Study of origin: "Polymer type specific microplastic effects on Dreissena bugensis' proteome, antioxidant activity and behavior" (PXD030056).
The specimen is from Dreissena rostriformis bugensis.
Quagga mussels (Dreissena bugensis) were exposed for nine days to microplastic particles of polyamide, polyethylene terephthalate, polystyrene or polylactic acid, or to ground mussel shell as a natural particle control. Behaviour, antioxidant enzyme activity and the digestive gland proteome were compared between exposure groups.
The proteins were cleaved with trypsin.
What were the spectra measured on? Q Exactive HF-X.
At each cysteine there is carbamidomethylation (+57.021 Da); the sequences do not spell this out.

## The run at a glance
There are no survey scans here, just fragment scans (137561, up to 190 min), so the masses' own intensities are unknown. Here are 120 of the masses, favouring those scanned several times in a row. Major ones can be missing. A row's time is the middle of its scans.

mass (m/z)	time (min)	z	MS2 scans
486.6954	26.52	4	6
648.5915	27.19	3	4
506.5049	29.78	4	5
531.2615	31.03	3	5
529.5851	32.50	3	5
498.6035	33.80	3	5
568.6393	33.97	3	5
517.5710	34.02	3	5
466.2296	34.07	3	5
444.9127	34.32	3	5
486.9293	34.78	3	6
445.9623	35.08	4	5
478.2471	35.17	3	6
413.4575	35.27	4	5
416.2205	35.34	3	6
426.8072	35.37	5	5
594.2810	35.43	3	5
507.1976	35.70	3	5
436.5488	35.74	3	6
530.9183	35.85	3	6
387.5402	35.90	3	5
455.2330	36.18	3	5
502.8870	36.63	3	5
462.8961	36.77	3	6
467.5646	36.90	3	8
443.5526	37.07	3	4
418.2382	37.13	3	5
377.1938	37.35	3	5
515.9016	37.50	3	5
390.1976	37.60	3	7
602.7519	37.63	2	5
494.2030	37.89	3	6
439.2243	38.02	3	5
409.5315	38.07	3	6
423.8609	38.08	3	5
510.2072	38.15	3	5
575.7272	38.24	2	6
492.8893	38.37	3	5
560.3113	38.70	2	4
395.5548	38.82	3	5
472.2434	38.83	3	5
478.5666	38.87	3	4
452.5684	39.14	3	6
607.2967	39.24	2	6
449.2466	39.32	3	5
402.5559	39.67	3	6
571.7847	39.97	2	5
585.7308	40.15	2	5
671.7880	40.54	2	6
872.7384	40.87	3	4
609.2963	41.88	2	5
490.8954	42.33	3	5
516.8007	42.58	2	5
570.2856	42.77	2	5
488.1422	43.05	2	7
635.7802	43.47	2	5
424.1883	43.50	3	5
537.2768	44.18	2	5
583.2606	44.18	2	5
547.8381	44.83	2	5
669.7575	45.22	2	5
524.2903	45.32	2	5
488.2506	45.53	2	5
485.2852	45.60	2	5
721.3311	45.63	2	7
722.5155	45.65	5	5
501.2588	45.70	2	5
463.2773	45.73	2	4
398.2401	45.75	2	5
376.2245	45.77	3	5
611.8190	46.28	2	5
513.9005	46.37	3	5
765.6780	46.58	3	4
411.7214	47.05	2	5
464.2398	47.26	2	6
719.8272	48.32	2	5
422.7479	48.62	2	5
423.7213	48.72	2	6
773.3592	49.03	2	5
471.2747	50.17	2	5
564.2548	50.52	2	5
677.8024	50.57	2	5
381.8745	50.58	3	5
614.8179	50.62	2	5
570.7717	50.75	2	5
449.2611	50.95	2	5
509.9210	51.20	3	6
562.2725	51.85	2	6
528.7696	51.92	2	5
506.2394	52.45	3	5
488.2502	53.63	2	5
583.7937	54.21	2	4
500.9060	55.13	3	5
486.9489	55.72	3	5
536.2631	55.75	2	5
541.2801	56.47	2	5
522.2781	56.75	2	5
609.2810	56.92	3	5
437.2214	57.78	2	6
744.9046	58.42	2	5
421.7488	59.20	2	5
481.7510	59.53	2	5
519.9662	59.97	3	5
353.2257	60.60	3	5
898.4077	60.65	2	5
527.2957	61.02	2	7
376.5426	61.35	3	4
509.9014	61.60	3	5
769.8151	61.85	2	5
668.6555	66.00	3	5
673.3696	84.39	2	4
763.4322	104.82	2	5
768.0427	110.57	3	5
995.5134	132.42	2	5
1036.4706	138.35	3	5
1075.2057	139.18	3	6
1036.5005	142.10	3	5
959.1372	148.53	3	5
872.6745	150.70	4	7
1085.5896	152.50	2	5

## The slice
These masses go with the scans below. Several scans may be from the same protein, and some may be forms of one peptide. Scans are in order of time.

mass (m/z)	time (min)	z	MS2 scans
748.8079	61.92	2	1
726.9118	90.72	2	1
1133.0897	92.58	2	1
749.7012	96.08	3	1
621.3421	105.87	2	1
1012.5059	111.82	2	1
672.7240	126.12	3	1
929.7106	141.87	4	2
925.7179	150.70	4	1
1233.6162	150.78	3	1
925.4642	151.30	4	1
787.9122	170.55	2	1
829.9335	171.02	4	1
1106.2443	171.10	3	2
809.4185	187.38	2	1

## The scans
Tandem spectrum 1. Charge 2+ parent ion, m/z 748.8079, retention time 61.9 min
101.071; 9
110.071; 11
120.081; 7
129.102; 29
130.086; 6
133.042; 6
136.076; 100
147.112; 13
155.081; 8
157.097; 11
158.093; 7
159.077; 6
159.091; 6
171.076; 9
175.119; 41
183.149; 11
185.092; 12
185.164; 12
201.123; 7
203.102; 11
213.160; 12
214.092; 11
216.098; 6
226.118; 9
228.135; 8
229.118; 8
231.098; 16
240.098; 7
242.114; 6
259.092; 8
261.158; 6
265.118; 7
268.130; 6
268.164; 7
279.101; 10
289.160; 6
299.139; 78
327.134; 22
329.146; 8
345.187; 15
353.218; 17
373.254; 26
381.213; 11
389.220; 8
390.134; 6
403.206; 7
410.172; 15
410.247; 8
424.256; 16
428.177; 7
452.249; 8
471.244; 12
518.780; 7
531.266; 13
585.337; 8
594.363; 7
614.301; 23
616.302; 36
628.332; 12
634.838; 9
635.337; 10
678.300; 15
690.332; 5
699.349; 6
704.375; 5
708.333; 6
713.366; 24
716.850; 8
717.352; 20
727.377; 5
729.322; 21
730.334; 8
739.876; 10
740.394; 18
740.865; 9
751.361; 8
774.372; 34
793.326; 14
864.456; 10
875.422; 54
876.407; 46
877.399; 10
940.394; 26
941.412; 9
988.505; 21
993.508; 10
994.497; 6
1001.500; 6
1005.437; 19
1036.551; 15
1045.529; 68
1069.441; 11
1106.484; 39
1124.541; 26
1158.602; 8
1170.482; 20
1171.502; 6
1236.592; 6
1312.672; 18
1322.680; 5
Proposed peptides:
- YYTEFDM[+15.9949]QNNR	confident
Peak labels:
imm. Y 136.08
a2 299.14
y1 175.12
y9-CH4SO 1106.48
y7 940.39
y5-CH4SO 614.30
b2 327.13
y6-CH4SO 729.32
y9 1170.48
y8-CH4SO 1005.44
y5 678.30
b3-H2O 410.17
y6 793.33
y4 531.27
y8 1069.44
imm. Q 101.07
imm. F 120.08
y1-NH3 158.09
y3 403.21
b3 428.18
y2 289.16

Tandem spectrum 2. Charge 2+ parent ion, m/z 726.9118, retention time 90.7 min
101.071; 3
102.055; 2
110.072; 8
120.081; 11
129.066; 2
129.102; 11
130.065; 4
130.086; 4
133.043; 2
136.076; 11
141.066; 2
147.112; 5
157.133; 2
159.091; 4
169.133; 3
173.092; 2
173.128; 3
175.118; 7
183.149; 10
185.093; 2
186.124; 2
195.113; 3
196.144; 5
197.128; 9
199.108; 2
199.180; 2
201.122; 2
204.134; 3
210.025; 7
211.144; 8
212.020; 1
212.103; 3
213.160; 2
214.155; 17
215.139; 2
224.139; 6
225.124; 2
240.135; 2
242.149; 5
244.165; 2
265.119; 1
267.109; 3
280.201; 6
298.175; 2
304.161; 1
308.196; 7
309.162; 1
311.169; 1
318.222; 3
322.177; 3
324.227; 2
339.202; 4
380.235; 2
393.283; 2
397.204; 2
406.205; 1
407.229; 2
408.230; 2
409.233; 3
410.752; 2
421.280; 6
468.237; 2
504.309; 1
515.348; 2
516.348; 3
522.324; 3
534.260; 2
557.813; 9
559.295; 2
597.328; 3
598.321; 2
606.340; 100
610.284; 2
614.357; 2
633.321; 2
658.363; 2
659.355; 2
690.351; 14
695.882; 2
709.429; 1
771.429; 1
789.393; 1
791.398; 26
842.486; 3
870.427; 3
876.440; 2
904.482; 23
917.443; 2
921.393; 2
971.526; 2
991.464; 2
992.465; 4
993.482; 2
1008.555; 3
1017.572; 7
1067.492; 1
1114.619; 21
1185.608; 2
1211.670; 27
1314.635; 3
Proposed peptides:
- QLPPIITGVQSGSR	confident
Peak labels:
y12^2 606.34
y12 1211.67
y8 791.40
y9 904.48
y11 1114.62
a2 214.16
y7 690.35
internal LP-CO 183.15
internal IT-H2O 197.13
y11^2 557.81
internal LP 211.14
y1 175.12
internal LPP 308.20
y10 1017.57
internal LPPI 421.28
b2-H2O 224.14
b2 242.15
b3 339.20
internal PPIIT 522.32
a1 101.07
b3-NH3 322.18
internal PP 195.11
y12-H2O^2 597.33
b2-NH3 225.12
internal PII 324.23
y5 534.26
internal IT 215.14
y4 406.21

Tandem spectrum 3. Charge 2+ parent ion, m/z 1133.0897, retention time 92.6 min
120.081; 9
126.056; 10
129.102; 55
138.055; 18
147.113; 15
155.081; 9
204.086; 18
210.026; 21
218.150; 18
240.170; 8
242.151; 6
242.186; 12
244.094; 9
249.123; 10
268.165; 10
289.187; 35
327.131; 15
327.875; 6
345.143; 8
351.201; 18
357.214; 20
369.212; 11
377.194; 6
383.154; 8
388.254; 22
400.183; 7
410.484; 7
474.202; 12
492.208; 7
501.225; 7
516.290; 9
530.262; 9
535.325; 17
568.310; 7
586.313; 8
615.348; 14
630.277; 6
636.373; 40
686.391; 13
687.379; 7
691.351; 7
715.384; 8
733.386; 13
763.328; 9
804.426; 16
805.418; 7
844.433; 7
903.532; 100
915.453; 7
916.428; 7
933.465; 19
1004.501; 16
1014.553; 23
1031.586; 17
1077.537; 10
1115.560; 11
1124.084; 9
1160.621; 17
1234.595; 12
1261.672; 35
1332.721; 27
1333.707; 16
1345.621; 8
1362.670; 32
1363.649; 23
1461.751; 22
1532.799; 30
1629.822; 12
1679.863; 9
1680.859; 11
Proposed peptides:
- IKDQTFAEATEQPGITFVAAK	confident
Peak labels:
y9 903.53
y1-H2O 129.10
y6 636.37
y3 289.19
y12 1261.67
b12 1362.67
y15 1532.80
y13 1332.72
y10-NH3 1014.55
y14 1461.75
y4 388.25
b3 357.21
b8 933.47
y2 218.15
y10 1031.59
y11 1160.62
y5 535.33
b7 804.43
b9 1004.50
internal DQT-H2O 327.13
y1 147.11
internal PGITFV 615.35
b6 733.39
b2 242.19
b15 1629.82
b11 1234.60
internal PGIT 369.21
y16 iso1 1680.86
internal TF 249.12
internal PGI 268.17
imm. F 120.08
y16 1679.86
internal DQ 244.09
parent-H2O^2 1124.08
y10^2 516.29
internal PG 155.08
internal DQT 345.14
b5 586.31
b12-NH3 1345.62
b6-H2O 715.38
b8-H2O 915.45
internal DQTF 492.21
b5-H2O 568.31
b8-NH3 916.43
internal VAA 242.15

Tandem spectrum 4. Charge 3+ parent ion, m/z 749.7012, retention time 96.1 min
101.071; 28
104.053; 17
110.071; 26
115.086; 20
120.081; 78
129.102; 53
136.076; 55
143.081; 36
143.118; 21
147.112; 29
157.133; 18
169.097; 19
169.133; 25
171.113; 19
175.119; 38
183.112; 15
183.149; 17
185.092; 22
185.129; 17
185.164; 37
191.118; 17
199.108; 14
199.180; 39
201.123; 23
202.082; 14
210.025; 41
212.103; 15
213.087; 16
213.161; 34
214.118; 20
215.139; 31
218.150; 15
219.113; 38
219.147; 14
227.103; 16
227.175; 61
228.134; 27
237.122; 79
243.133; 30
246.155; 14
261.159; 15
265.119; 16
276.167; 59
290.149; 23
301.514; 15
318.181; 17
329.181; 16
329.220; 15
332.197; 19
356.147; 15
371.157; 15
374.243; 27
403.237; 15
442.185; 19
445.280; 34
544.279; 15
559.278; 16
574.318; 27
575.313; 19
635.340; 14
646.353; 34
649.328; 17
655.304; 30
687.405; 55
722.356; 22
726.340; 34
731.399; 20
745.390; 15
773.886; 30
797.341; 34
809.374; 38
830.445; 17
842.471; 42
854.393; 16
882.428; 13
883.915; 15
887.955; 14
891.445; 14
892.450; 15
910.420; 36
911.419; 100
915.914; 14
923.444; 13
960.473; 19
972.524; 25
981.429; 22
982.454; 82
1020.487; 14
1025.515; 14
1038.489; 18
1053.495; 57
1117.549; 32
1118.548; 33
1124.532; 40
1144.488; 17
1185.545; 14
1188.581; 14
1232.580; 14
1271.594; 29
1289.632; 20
Proposed peptides:
- AAANGSDLGSLTYLKEYETSR picked at isotope +1	possible
- AAAN[+0.9840]GSDLGSLTYLKEYETSR	unlikely
Peak labels for the leading candidate:
imm. Y 136.08
y1 175.12
b2 143.08
y5 655.30
y13^2 773.89
b3 214.12
a2 115.09
y10 1289.63
y14^2 830.45
y12^2 745.39
y8 1025.52
y9 1188.58
y15^2 887.96

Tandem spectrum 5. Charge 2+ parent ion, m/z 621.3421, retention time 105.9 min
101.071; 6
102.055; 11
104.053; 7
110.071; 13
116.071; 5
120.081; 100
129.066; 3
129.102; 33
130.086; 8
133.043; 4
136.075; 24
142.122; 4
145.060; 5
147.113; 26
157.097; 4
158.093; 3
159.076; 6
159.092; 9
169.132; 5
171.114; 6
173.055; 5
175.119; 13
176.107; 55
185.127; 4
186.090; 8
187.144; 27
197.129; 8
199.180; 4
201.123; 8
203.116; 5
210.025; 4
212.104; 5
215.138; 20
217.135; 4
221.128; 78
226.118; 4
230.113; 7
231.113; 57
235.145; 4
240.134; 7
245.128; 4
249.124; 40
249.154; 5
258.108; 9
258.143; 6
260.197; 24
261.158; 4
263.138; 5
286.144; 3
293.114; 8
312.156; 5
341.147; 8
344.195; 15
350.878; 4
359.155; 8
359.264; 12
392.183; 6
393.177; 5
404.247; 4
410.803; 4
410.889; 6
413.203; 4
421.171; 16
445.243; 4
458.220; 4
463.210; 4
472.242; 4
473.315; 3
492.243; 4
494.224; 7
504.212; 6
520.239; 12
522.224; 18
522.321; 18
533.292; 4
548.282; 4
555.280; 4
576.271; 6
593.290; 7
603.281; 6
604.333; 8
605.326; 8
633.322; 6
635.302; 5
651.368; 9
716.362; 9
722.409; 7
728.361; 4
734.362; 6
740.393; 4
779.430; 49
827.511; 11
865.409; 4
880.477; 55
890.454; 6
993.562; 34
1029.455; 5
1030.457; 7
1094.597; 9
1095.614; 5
Proposed peptides:
- FTLTGAEYVLK	confident
Peak labels:
imm. F 120.08
a2 221.13
b2-H2O 231.11
y8 880.48
y7 779.43
b2 249.12
y9 993.56
y1-H2O 129.10
internal TL-CO 187.14
y1 147.11
y2 260.20
imm. Y 136.08
internal TL 215.14
internal GAEY 421.17
b3-H2O 344.20
y3 359.26
imm. E 102.06
internal GAE 258.11
y5 651.37
internal EY 293.11
internal TL-H2O 197.13
y1-NH3 130.09
internal TGAE 359.16
internal TGA 230.11
y6 722.41
internal GA-CO 101.07
internal EYV 392.18
internal TG 159.08
internal YV 263.14
internal TGA-H2O 212.10
b4-H2O 445.24
internal YV-CO 235.15
b8-H2O 865.41
internal GA 129.07

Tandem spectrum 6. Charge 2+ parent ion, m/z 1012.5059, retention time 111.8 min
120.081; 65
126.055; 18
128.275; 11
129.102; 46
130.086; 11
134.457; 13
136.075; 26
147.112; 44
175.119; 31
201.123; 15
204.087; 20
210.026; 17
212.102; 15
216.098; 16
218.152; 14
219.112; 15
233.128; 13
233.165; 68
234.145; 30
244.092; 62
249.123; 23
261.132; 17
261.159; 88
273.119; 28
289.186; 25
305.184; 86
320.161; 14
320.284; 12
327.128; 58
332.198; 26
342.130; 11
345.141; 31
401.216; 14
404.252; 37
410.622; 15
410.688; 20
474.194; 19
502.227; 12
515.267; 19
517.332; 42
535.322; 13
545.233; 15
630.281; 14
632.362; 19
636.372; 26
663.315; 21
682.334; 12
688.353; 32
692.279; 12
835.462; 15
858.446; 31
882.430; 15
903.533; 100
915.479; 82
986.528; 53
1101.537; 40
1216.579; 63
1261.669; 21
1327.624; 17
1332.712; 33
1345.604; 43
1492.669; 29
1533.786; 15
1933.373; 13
Compared with scan 3, this peptide measures about 241.17 Da lighter. The peaks in common include that scan's y1, y2, y3, y5, y6, y9, y12 and y13. Shifted by that mass: that scan's b5 to 345.14 (b3 here).
Proposed peptides:
- DQTFAEATEQPGITFVAAK	confident
Peak labels:
y9 903.53
imm. F 120.08
b2 244.09
b3-H2O 327.13
y1-H2O 129.10
y1 147.11
y13 1332.71
b3 345.14
y6 636.37
y3 289.19
y12 1261.67
b4-H2O 474.19
a2 216.10
y2-NH3 201.12
b5-H2O 545.23
y17-NH3^2 882.43
internal TFA 320.16
y2 218.15
y5 535.32
b6 692.28
y1-NH3 130.09

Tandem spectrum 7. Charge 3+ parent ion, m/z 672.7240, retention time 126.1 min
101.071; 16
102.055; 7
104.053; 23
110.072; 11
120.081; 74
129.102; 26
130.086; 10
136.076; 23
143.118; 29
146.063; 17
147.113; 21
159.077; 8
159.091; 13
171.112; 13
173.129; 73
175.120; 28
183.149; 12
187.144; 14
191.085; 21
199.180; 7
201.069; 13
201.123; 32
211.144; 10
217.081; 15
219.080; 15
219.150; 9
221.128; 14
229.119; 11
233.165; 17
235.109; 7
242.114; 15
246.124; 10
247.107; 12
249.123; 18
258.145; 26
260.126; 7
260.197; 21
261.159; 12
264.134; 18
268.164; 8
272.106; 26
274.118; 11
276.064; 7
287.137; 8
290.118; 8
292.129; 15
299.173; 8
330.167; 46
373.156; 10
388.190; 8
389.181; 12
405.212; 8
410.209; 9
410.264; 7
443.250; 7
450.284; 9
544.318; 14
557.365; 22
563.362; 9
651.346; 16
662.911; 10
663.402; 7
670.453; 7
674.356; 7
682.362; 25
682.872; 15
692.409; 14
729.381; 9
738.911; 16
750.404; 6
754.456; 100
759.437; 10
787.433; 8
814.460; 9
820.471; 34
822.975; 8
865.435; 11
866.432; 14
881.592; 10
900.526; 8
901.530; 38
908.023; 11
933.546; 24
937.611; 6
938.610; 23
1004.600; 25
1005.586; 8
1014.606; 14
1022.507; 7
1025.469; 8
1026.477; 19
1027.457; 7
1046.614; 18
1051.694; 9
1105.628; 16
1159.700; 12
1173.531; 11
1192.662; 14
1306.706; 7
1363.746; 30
Proposed peptides:
- SLGLQATNALGPLKDYIIK picked at isotope +1	probable
Peak labels:
a2 173.13
b2 201.12
b3 258.15
y1-H2O 129.10
imm. Y 136.08
y1 147.11
y2 260.20
y9 1046.61
imm. Q 101.07
y3^2 187.14
y10 1159.70
y17^2 908.02
y1-NH3 130.09
y15-NH3^2 814.46
y15^2 822.98

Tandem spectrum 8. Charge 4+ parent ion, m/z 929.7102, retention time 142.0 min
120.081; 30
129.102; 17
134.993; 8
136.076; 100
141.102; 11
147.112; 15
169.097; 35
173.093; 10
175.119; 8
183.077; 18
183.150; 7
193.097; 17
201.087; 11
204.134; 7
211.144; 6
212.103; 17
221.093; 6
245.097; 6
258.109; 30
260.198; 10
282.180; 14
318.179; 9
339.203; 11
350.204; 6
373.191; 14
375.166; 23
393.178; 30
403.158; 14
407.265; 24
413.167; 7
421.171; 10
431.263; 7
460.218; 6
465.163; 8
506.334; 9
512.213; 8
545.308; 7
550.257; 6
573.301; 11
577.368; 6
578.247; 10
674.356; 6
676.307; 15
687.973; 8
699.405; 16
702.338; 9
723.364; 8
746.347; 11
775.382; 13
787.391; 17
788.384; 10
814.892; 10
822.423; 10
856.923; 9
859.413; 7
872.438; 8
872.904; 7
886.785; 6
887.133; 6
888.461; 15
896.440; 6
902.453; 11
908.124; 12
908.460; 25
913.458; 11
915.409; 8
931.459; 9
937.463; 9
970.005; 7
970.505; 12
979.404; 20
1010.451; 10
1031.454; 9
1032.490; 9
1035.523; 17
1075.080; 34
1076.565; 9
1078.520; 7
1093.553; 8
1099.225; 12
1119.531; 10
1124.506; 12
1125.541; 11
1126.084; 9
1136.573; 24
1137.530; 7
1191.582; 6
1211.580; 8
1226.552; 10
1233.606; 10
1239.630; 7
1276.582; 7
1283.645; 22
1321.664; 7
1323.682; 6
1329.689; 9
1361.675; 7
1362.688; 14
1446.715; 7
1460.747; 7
Proposed peptides:
- EAGYPAIGFSPM[+15.9949]NNTPILLHDHNEFLNEAVFLK picked at isotope +1	likely
- EAGYPAIGFSP[+15.9949]MNNTPILLHDHNEFLNEAVFLK picked at isotope +1	unlikely
Peak labels for the leading candidate:
imm. Y 136.08
y18^2 1075.08
b3 258.11
a4 393.18
imm. F 120.08
y23^3 iso1 908.46
y3 407.27
b2-H2O 183.08
y1-H2O 129.10
y1 147.11
b4-H2O 403.16
internal PAI 282.18
y23^3 908.12
y16^2 iso1 970.51
internal PAIGFS 573.30
internal PAIG 339.20
b2 201.09
y15^2 913.46
a2 173.09
b4 421.17
y13^2 788.38
b21-NH3^2 1119.53
y2 260.20
internal IGF 318.18
y23-CH4SO^2 1329.69
y4 506.33
y14^2 856.92
b7 702.34
y16^2 970.01
y21^2 1239.63
y12 1460.75
internal AVFL 431.26
y23^2 1361.68
y3^2 204.13
y5 577.37
y11 1323.68

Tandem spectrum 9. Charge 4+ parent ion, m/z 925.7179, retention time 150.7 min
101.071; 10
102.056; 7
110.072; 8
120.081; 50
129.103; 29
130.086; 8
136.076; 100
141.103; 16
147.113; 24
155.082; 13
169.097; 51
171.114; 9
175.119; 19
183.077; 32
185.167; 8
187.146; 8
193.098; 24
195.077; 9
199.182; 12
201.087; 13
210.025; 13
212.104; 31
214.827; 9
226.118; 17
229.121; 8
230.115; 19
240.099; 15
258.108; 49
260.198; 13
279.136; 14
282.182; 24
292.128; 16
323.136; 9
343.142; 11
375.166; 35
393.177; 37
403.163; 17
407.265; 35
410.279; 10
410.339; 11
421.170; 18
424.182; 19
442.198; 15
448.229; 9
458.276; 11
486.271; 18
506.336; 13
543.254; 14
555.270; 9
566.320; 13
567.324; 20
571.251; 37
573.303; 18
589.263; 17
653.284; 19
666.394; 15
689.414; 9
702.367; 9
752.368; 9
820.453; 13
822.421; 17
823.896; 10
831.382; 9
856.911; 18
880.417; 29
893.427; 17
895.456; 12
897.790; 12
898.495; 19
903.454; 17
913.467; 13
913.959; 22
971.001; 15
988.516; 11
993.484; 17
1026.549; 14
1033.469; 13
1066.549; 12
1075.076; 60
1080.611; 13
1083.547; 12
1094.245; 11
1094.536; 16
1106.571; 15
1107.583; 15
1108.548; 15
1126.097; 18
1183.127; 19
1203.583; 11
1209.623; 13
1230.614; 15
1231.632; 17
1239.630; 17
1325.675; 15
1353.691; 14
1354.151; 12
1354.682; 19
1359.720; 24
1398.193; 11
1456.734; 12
Proposed peptides:
- EAGYPAIGFSPMNNTPILLHDHNEFLNEAVFLK picked at isotope +1	confident
Peak labels:
imm. Y 136.08
y18^2 1075.08
imm. F 120.08
b3 258.11
b6-H2O 571.25
a4 393.18
y3 407.27
b2-H2O 183.08
y1-H2O 129.10
y1 147.11
internal PAI 282.18
a3 230.12
internal PAIGFS 573.30
internal PAIGF 486.27
b4 421.17
b6 589.26
y21^2 1239.63
b4-H2O 403.16
internal AGY 292.13
b3-H2O 240.10
y23^2 1353.69
y17^2 1026.55
y15^2 913.47
y9 1080.61
b2 201.09
y4 506.34
y2 260.20
y7 820.45
internal PMN 343.14
y1-NH3 130.09
imm. H 110.07
a1 102.06

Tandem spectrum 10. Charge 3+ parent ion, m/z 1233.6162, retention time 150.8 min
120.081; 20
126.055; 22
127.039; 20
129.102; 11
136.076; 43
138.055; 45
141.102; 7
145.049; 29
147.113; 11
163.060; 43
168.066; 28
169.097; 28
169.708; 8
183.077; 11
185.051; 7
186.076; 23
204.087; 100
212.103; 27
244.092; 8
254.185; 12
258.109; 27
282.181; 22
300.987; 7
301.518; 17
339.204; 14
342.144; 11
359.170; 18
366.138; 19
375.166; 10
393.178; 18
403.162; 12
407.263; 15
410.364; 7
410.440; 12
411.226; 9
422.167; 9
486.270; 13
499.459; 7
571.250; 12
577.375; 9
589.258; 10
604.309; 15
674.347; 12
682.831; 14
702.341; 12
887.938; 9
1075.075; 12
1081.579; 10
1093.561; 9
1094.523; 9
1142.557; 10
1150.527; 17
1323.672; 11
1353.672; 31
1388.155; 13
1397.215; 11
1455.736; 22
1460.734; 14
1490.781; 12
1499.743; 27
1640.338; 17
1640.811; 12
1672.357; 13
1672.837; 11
Proposed peptides:
- EAGYPAIGFSPMNNTPILLHDHNEFLNEAVFLK	probable
Peak labels:
imm. Y 136.08
y23^2 1353.67
b3 258.11
internal PAI 282.18
imm. F 120.08
y3 407.26
internal PAIG 339.20
y12 1460.73
internal PAIGF 486.27
b4-H2O 403.16
b6-H2O 571.25
a7 674.35
y18^2 1075.08
b7 702.34
y24^2 1397.22
y1-H2O 129.10
y11 1323.67
y1 147.11
b2-H2O 183.08
b6 589.26
y5 577.38

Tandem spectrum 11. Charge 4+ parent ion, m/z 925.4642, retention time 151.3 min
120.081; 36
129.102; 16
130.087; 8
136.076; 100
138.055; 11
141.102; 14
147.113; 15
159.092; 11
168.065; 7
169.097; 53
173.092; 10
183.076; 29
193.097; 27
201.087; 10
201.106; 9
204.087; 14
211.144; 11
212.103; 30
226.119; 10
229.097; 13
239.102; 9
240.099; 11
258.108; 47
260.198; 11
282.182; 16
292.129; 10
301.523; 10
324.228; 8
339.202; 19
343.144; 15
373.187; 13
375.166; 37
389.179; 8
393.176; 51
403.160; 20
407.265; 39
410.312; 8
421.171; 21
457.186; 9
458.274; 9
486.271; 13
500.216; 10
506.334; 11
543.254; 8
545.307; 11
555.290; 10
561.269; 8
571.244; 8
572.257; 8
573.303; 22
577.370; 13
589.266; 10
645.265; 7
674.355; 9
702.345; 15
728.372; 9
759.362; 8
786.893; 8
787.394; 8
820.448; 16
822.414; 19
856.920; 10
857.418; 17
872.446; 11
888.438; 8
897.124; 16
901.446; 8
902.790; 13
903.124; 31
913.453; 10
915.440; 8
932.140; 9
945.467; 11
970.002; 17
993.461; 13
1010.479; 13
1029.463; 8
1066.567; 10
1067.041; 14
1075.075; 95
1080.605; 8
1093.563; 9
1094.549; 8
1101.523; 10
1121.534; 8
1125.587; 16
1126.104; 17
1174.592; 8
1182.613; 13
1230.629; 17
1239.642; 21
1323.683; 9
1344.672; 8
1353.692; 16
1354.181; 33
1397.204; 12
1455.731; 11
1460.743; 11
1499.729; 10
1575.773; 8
The same neutral mass as scan 10, in a different charge state. Recurring here: scan 10's y1, y3, y5, y11, y12, y18^2, y23^2 and y24^2.
Proposed peptides:
- EAGYPAIGFSPMNNTPILLHDHNEFLNEAVFLK	confident
Peak labels:
imm. Y 136.08
y18^2 1075.08
internal PA 169.10
a4 393.18
b3 258.11
y3 407.27
imm. F 120.08
y23^3 iso1 903.12
b2-H2O 183.08
internal PAIGFS 573.30
y21^2 1239.64
b4 421.17
b4-H2O 403.16
internal PAIG 339.20
y21-H2O^2 1230.63
y14^2 iso1 857.42
y16^2 970.00
internal PAI 282.18
y23^2 1353.69
y19^2 1125.59
y7 820.45
y1-H2O 129.10
b7 702.35
y1 147.11
internal PMN 343.14
internal PA-CO 141.10
internal PAIGF 486.27
y23^3 902.79
y20^2 1182.61
y5 577.37
b10 993.46
y24^2 1397.20
y2 260.20
b3-H2O 240.10
y4 506.33
internal PI 211.14
y12 1460.74
internal AGY 292.13
b5-H2O 500.22
y15^2 913.45
a2 173.09
b6 589.27
b2 201.09
y18-NH3^2 1066.57
y14^2 856.92
y29^3 1093.56
y8-H2O^2 458.27
internal PMNN 457.19
y11 1323.68
a6 561.27
y13 1575.77
y9 1080.61
y23-H2O^2 1344.67
internal AGYP 389.18
b6-H2O 571.24
internal PIL 324.23
b9-H2O 888.44
b8 759.36
y1-NH3 130.09

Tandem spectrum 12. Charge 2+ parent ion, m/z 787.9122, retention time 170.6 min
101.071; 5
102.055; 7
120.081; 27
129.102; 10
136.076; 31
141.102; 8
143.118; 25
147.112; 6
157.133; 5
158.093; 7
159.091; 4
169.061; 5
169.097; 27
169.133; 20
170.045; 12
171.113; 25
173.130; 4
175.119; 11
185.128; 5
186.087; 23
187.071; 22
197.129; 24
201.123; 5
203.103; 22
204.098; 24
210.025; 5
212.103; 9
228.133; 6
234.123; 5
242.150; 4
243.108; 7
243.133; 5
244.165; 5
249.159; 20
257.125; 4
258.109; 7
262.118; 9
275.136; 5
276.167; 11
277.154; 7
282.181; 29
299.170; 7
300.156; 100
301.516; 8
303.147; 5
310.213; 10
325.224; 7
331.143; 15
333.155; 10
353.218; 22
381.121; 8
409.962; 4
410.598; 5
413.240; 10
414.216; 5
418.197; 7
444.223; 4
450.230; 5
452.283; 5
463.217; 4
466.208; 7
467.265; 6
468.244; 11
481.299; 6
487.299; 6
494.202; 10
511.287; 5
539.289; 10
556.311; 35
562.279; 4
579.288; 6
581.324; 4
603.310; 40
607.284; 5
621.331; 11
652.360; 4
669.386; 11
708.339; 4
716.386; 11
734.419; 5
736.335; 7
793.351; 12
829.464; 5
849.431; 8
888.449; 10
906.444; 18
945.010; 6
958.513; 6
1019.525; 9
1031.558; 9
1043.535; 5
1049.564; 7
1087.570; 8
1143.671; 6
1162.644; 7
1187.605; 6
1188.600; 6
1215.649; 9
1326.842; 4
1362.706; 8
Proposed peptides:
- GIEIYCGIIPALANA	confident
Peak labels:
b3 300.16
y6 556.31
imm. Y 136.08
internal IPA 282.18
a2 143.12
b2 171.11
y2 204.10
y2-H2O 186.09
y2-NH3 187.07
internal PALA 353.22
b8 906.44
internal CGI 331.14
b7 793.35
y6-NH3 539.29
b4 413.24
b9 1019.53
internal YCG 381.12
y3-NH3 258.11
internal LAN 299.17
b6 736.34
imm. E 102.06
b11 iso1 1188.60
b11 1187.61
internal PALAN 467.27
y3 275.14
a6 708.34
y7-NH3 652.36
y3-H2O 257.13

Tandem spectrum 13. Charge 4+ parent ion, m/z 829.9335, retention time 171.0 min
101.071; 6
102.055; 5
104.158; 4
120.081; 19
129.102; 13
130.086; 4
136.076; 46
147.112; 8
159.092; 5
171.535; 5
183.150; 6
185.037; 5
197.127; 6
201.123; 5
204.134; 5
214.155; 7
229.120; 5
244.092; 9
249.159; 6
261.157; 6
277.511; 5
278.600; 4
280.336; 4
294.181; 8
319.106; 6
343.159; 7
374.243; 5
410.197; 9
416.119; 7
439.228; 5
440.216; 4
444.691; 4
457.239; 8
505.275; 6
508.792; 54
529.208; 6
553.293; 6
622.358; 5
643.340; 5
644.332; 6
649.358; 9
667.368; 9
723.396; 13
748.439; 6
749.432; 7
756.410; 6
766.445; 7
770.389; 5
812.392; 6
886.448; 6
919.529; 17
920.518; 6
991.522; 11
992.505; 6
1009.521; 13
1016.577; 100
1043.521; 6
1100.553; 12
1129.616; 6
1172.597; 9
Proposed peptides:
- QIGGTPIVGGEYIIDCGTIDQLPPVTFTLGGK	probable
Peak labels:
y10 1016.58
y10^2 508.79
imm. Y 136.08
imm. F 120.08
y9 919.53
b11 1009.52
y7 723.40
y1-H2O 129.10
b11-H2O 991.52
b12 1172.60
b7-H2O 649.36
b7 667.37
internal DQ 244.09
b5 457.24
y1 147.11
internal PPV 294.18
internal VGGE 343.16
b8-NH3 749.43
b8 766.45
a2 214.16
b11-NH3 992.51
y3 261.16
b8-H2O 748.44
internal CGT 319.11
internal PV 197.13
a1 101.07
y4 374.24
imm. E 102.06
internal VT 201.12
b5-H2O 439.23
internal PPVTFT 643.34
y2 204.13
y6 622.36
internal ID 229.12
y1-NH3 130.09
b5-NH3 440.22

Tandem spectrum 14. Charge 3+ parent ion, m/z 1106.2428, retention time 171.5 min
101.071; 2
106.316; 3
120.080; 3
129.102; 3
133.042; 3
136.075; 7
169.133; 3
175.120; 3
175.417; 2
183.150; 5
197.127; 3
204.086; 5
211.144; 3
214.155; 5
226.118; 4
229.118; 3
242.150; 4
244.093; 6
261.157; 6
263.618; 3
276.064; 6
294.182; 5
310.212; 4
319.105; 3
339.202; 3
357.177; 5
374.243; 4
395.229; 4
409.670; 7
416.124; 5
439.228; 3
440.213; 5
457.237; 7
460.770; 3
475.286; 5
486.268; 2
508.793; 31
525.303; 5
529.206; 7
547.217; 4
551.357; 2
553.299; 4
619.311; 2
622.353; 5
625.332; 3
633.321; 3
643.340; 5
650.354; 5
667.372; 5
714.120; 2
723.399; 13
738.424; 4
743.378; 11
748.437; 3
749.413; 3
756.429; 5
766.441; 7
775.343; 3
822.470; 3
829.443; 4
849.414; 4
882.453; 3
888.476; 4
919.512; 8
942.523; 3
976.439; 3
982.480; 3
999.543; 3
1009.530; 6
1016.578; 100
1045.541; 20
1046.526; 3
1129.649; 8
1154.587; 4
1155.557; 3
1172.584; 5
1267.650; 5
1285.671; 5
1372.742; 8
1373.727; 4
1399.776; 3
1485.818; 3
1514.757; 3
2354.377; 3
Same neutral mass as scan 13, at another charge. The peaks in common include scan 13's b12, y3, y4, y6, y7, y9, y10 and y10^2.
Proposed peptides:
- QIGGTPIVGGEYIIDCGTIDQLPPVTFTLGGK	confident
Peak labels:
y10 1016.58
y10^2 508.79
y7 723.40
y13 1372.74
y9 919.51
y11 1129.65
imm. Y 136.08
b8 766.44
b5 457.24
internal DC 276.06
internal DQ 244.09
y3 261.16
b11 1009.53
b7 667.37
internal PPV 294.18
internal IDQ 357.18
internal PPVTFT 643.34
b5-NH3 440.21
b13-H2O 1267.65
internal PI-CO 183.15
y6 622.35
y5 475.29
b13 1285.67
b12 1172.58
a2 214.16
b7-NH3 650.35
b2 242.15
y21^2 1154.59
internal PPVT 395.23
y4 374.24
internal PIV 310.21
y26-NH3^2 1373.73
internal PIVGGE 553.30
y1-H2O 129.10
b8-H2O 748.44
b12-NH3 1155.56
internal PI 211.14
b5-H2O 439.23
internal ID 229.12
internal QLP 339.20
imm. F 120.08
internal CGT 319.11
y14 1485.82
y10-NH3 999.54
b8-NH3 749.41
imm. C(cam) 133.04
internal PV 197.13
y8 822.47
internal PV-CO 169.13
a1 101.07

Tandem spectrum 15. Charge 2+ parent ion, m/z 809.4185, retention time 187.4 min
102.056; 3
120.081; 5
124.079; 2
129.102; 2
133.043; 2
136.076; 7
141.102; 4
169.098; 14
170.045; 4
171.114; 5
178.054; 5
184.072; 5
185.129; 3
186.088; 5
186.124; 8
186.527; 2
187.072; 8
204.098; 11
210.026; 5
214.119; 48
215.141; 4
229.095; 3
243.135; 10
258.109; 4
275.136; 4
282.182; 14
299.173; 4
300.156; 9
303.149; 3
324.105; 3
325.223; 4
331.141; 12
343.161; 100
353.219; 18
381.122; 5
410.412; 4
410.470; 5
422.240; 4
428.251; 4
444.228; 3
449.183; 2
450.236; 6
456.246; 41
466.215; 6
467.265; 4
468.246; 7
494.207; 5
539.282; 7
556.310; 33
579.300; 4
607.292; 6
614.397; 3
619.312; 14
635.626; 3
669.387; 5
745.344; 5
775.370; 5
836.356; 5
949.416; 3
Compared with scan 12, this peptide measures about 43.01 Da heavier. The peaks in common include scan 12's y2, y3 and y6. Shifted by that mass: that scan's b2 to 214.12, b3 to 343.16, b4 to 456.25, b7 to 836.36.
Proposed peptides:
- [+43.0058]-GIEIYCGIIPALANA	probable
Peak labels:
b3 343.16
b2 214.12
b4 456.25
y6 556.31
internal PALA 353.22
internal IPA 282.18
b5 619.31
internal PA 169.10
internal CGI 331.14
y2 204.10
internal IE 243.14
a2 186.12
y2-NH3 187.07
y6-NH3 539.28
imm. Y 136.08
y7 669.39
b7 836.36
y2-H2O 186.09
internal YCG 381.12
internal IYCG 494.21
internal GI 171.11
internal IE-CO 215.14
y3 275.14
a4 428.25
y3-NH3 258.11
internal PA-CO 141.10
internal PALAN 467.27
internal LAN 299.17
internal CGII 444.23
internal AL 185.13
imm. E 102.06
imm. C(cam) 133.04

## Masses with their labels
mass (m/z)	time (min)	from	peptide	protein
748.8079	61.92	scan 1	YYTEFDM[+15.9949]QNNR	Peptidase A1 domain-containing protein (A0A9D4S1U7)
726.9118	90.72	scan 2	QLPPIITGVQSGSR	Ubiquinone biosynthesis monooxygenase COQ6, mitochondrial (A0A9D4L7U5)
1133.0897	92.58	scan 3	IKDQTFAEATEQPGITFVAAK	Peptidase A1 domain-containing protein (A0A9D4S1U7)
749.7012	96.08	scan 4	AAANGSDLGSLTYLKEYETSR picked at isotope +1 (uncertain)	Ubiquinone biosynthesis monooxygenase COQ6, mitochondrial (A0A9D4L7U5)
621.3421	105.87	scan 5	FTLTGAEYVLK	Peptidase A1 domain-containing protein (A0A9D4S1U7)
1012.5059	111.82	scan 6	DQTFAEATEQPGITFVAAK	Peptidase A1 domain-containing protein (A0A9D4S1U7)
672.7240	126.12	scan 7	SLGLQATNALGPLKDYIIK picked at isotope +1	Ubiquinone biosynthesis monooxygenase COQ6, mitochondrial (A0A9D4L7U5)
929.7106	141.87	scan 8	EAGYPAIGFSPM[+15.9949]NNTPILLHDHNEFLNEAVFLK picked at isotope +1 (site uncertain)	N-acyl-aliphatic-L-amino acid amidohydrolase (A0A9D4GJG0)
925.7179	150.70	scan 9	EAGYPAIGFSPMNNTPILLHDHNEFLNEAVFLK picked at isotope +1	N-acyl-aliphatic-L-amino acid amidohydrolase (A0A9D4GJG0)
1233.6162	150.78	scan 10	EAGYPAIGFSPMNNTPILLHDHNEFLNEAVFLK	N-acyl-aliphatic-L-amino acid amidohydrolase (A0A9D4GJG0)
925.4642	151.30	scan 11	EAGYPAIGFSPMNNTPILLHDHNEFLNEAVFLK	N-acyl-aliphatic-L-amino acid amidohydrolase (A0A9D4GJG0)
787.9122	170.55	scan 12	GIEIYCGIIPALANA	N-acyl-aliphatic-L-amino acid amidohydrolase (A0A9D4GJG0)
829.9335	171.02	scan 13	QIGGTPIVGGEYIIDCGTIDQLPPVTFTLGGK	Peptidase A1 domain-containing protein (A0A9D4S1U7)
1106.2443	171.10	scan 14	QIGGTPIVGGEYIIDCGTIDQLPPVTFTLGGK	Peptidase A1 domain-containing protein (A0A9D4S1U7)
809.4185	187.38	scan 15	[+43.0058]-GIEIYCGIIPALANA	N-acyl-aliphatic-L-amino acid amidohydrolase (A0A9D4GJG0)

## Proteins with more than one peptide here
- Scans 1, 3, 5, 6, 13 and 14: 5 peptides of Peptidase A1 domain-containing protein (DPMN_011432, A0A9D4S1U7, Dreissena polymorpha). These scans cover residues 154-174, 293-324, 326-336 and 372-382 of its 418 residues.
- Scans 2, 4 and 7: 3 peptides of Ubiquinone biosynthesis monooxygenase COQ6, mitochondrial (DPMN_095415, A0A9D4L7U5, Dreissena polymorpha). These scans cover residues 331-344, 397-417 and 447-465 of its 470 residues.
- Scans 8, 9, 10, 11, 12 and 15: 2 peptides of N-acyl-aliphatic-L-amino acid amidohydrolase (DPMN_118099, A0A9D4GJG0, Dreissena polymorpha). These scans cover residues 347-394 of its 394 residues.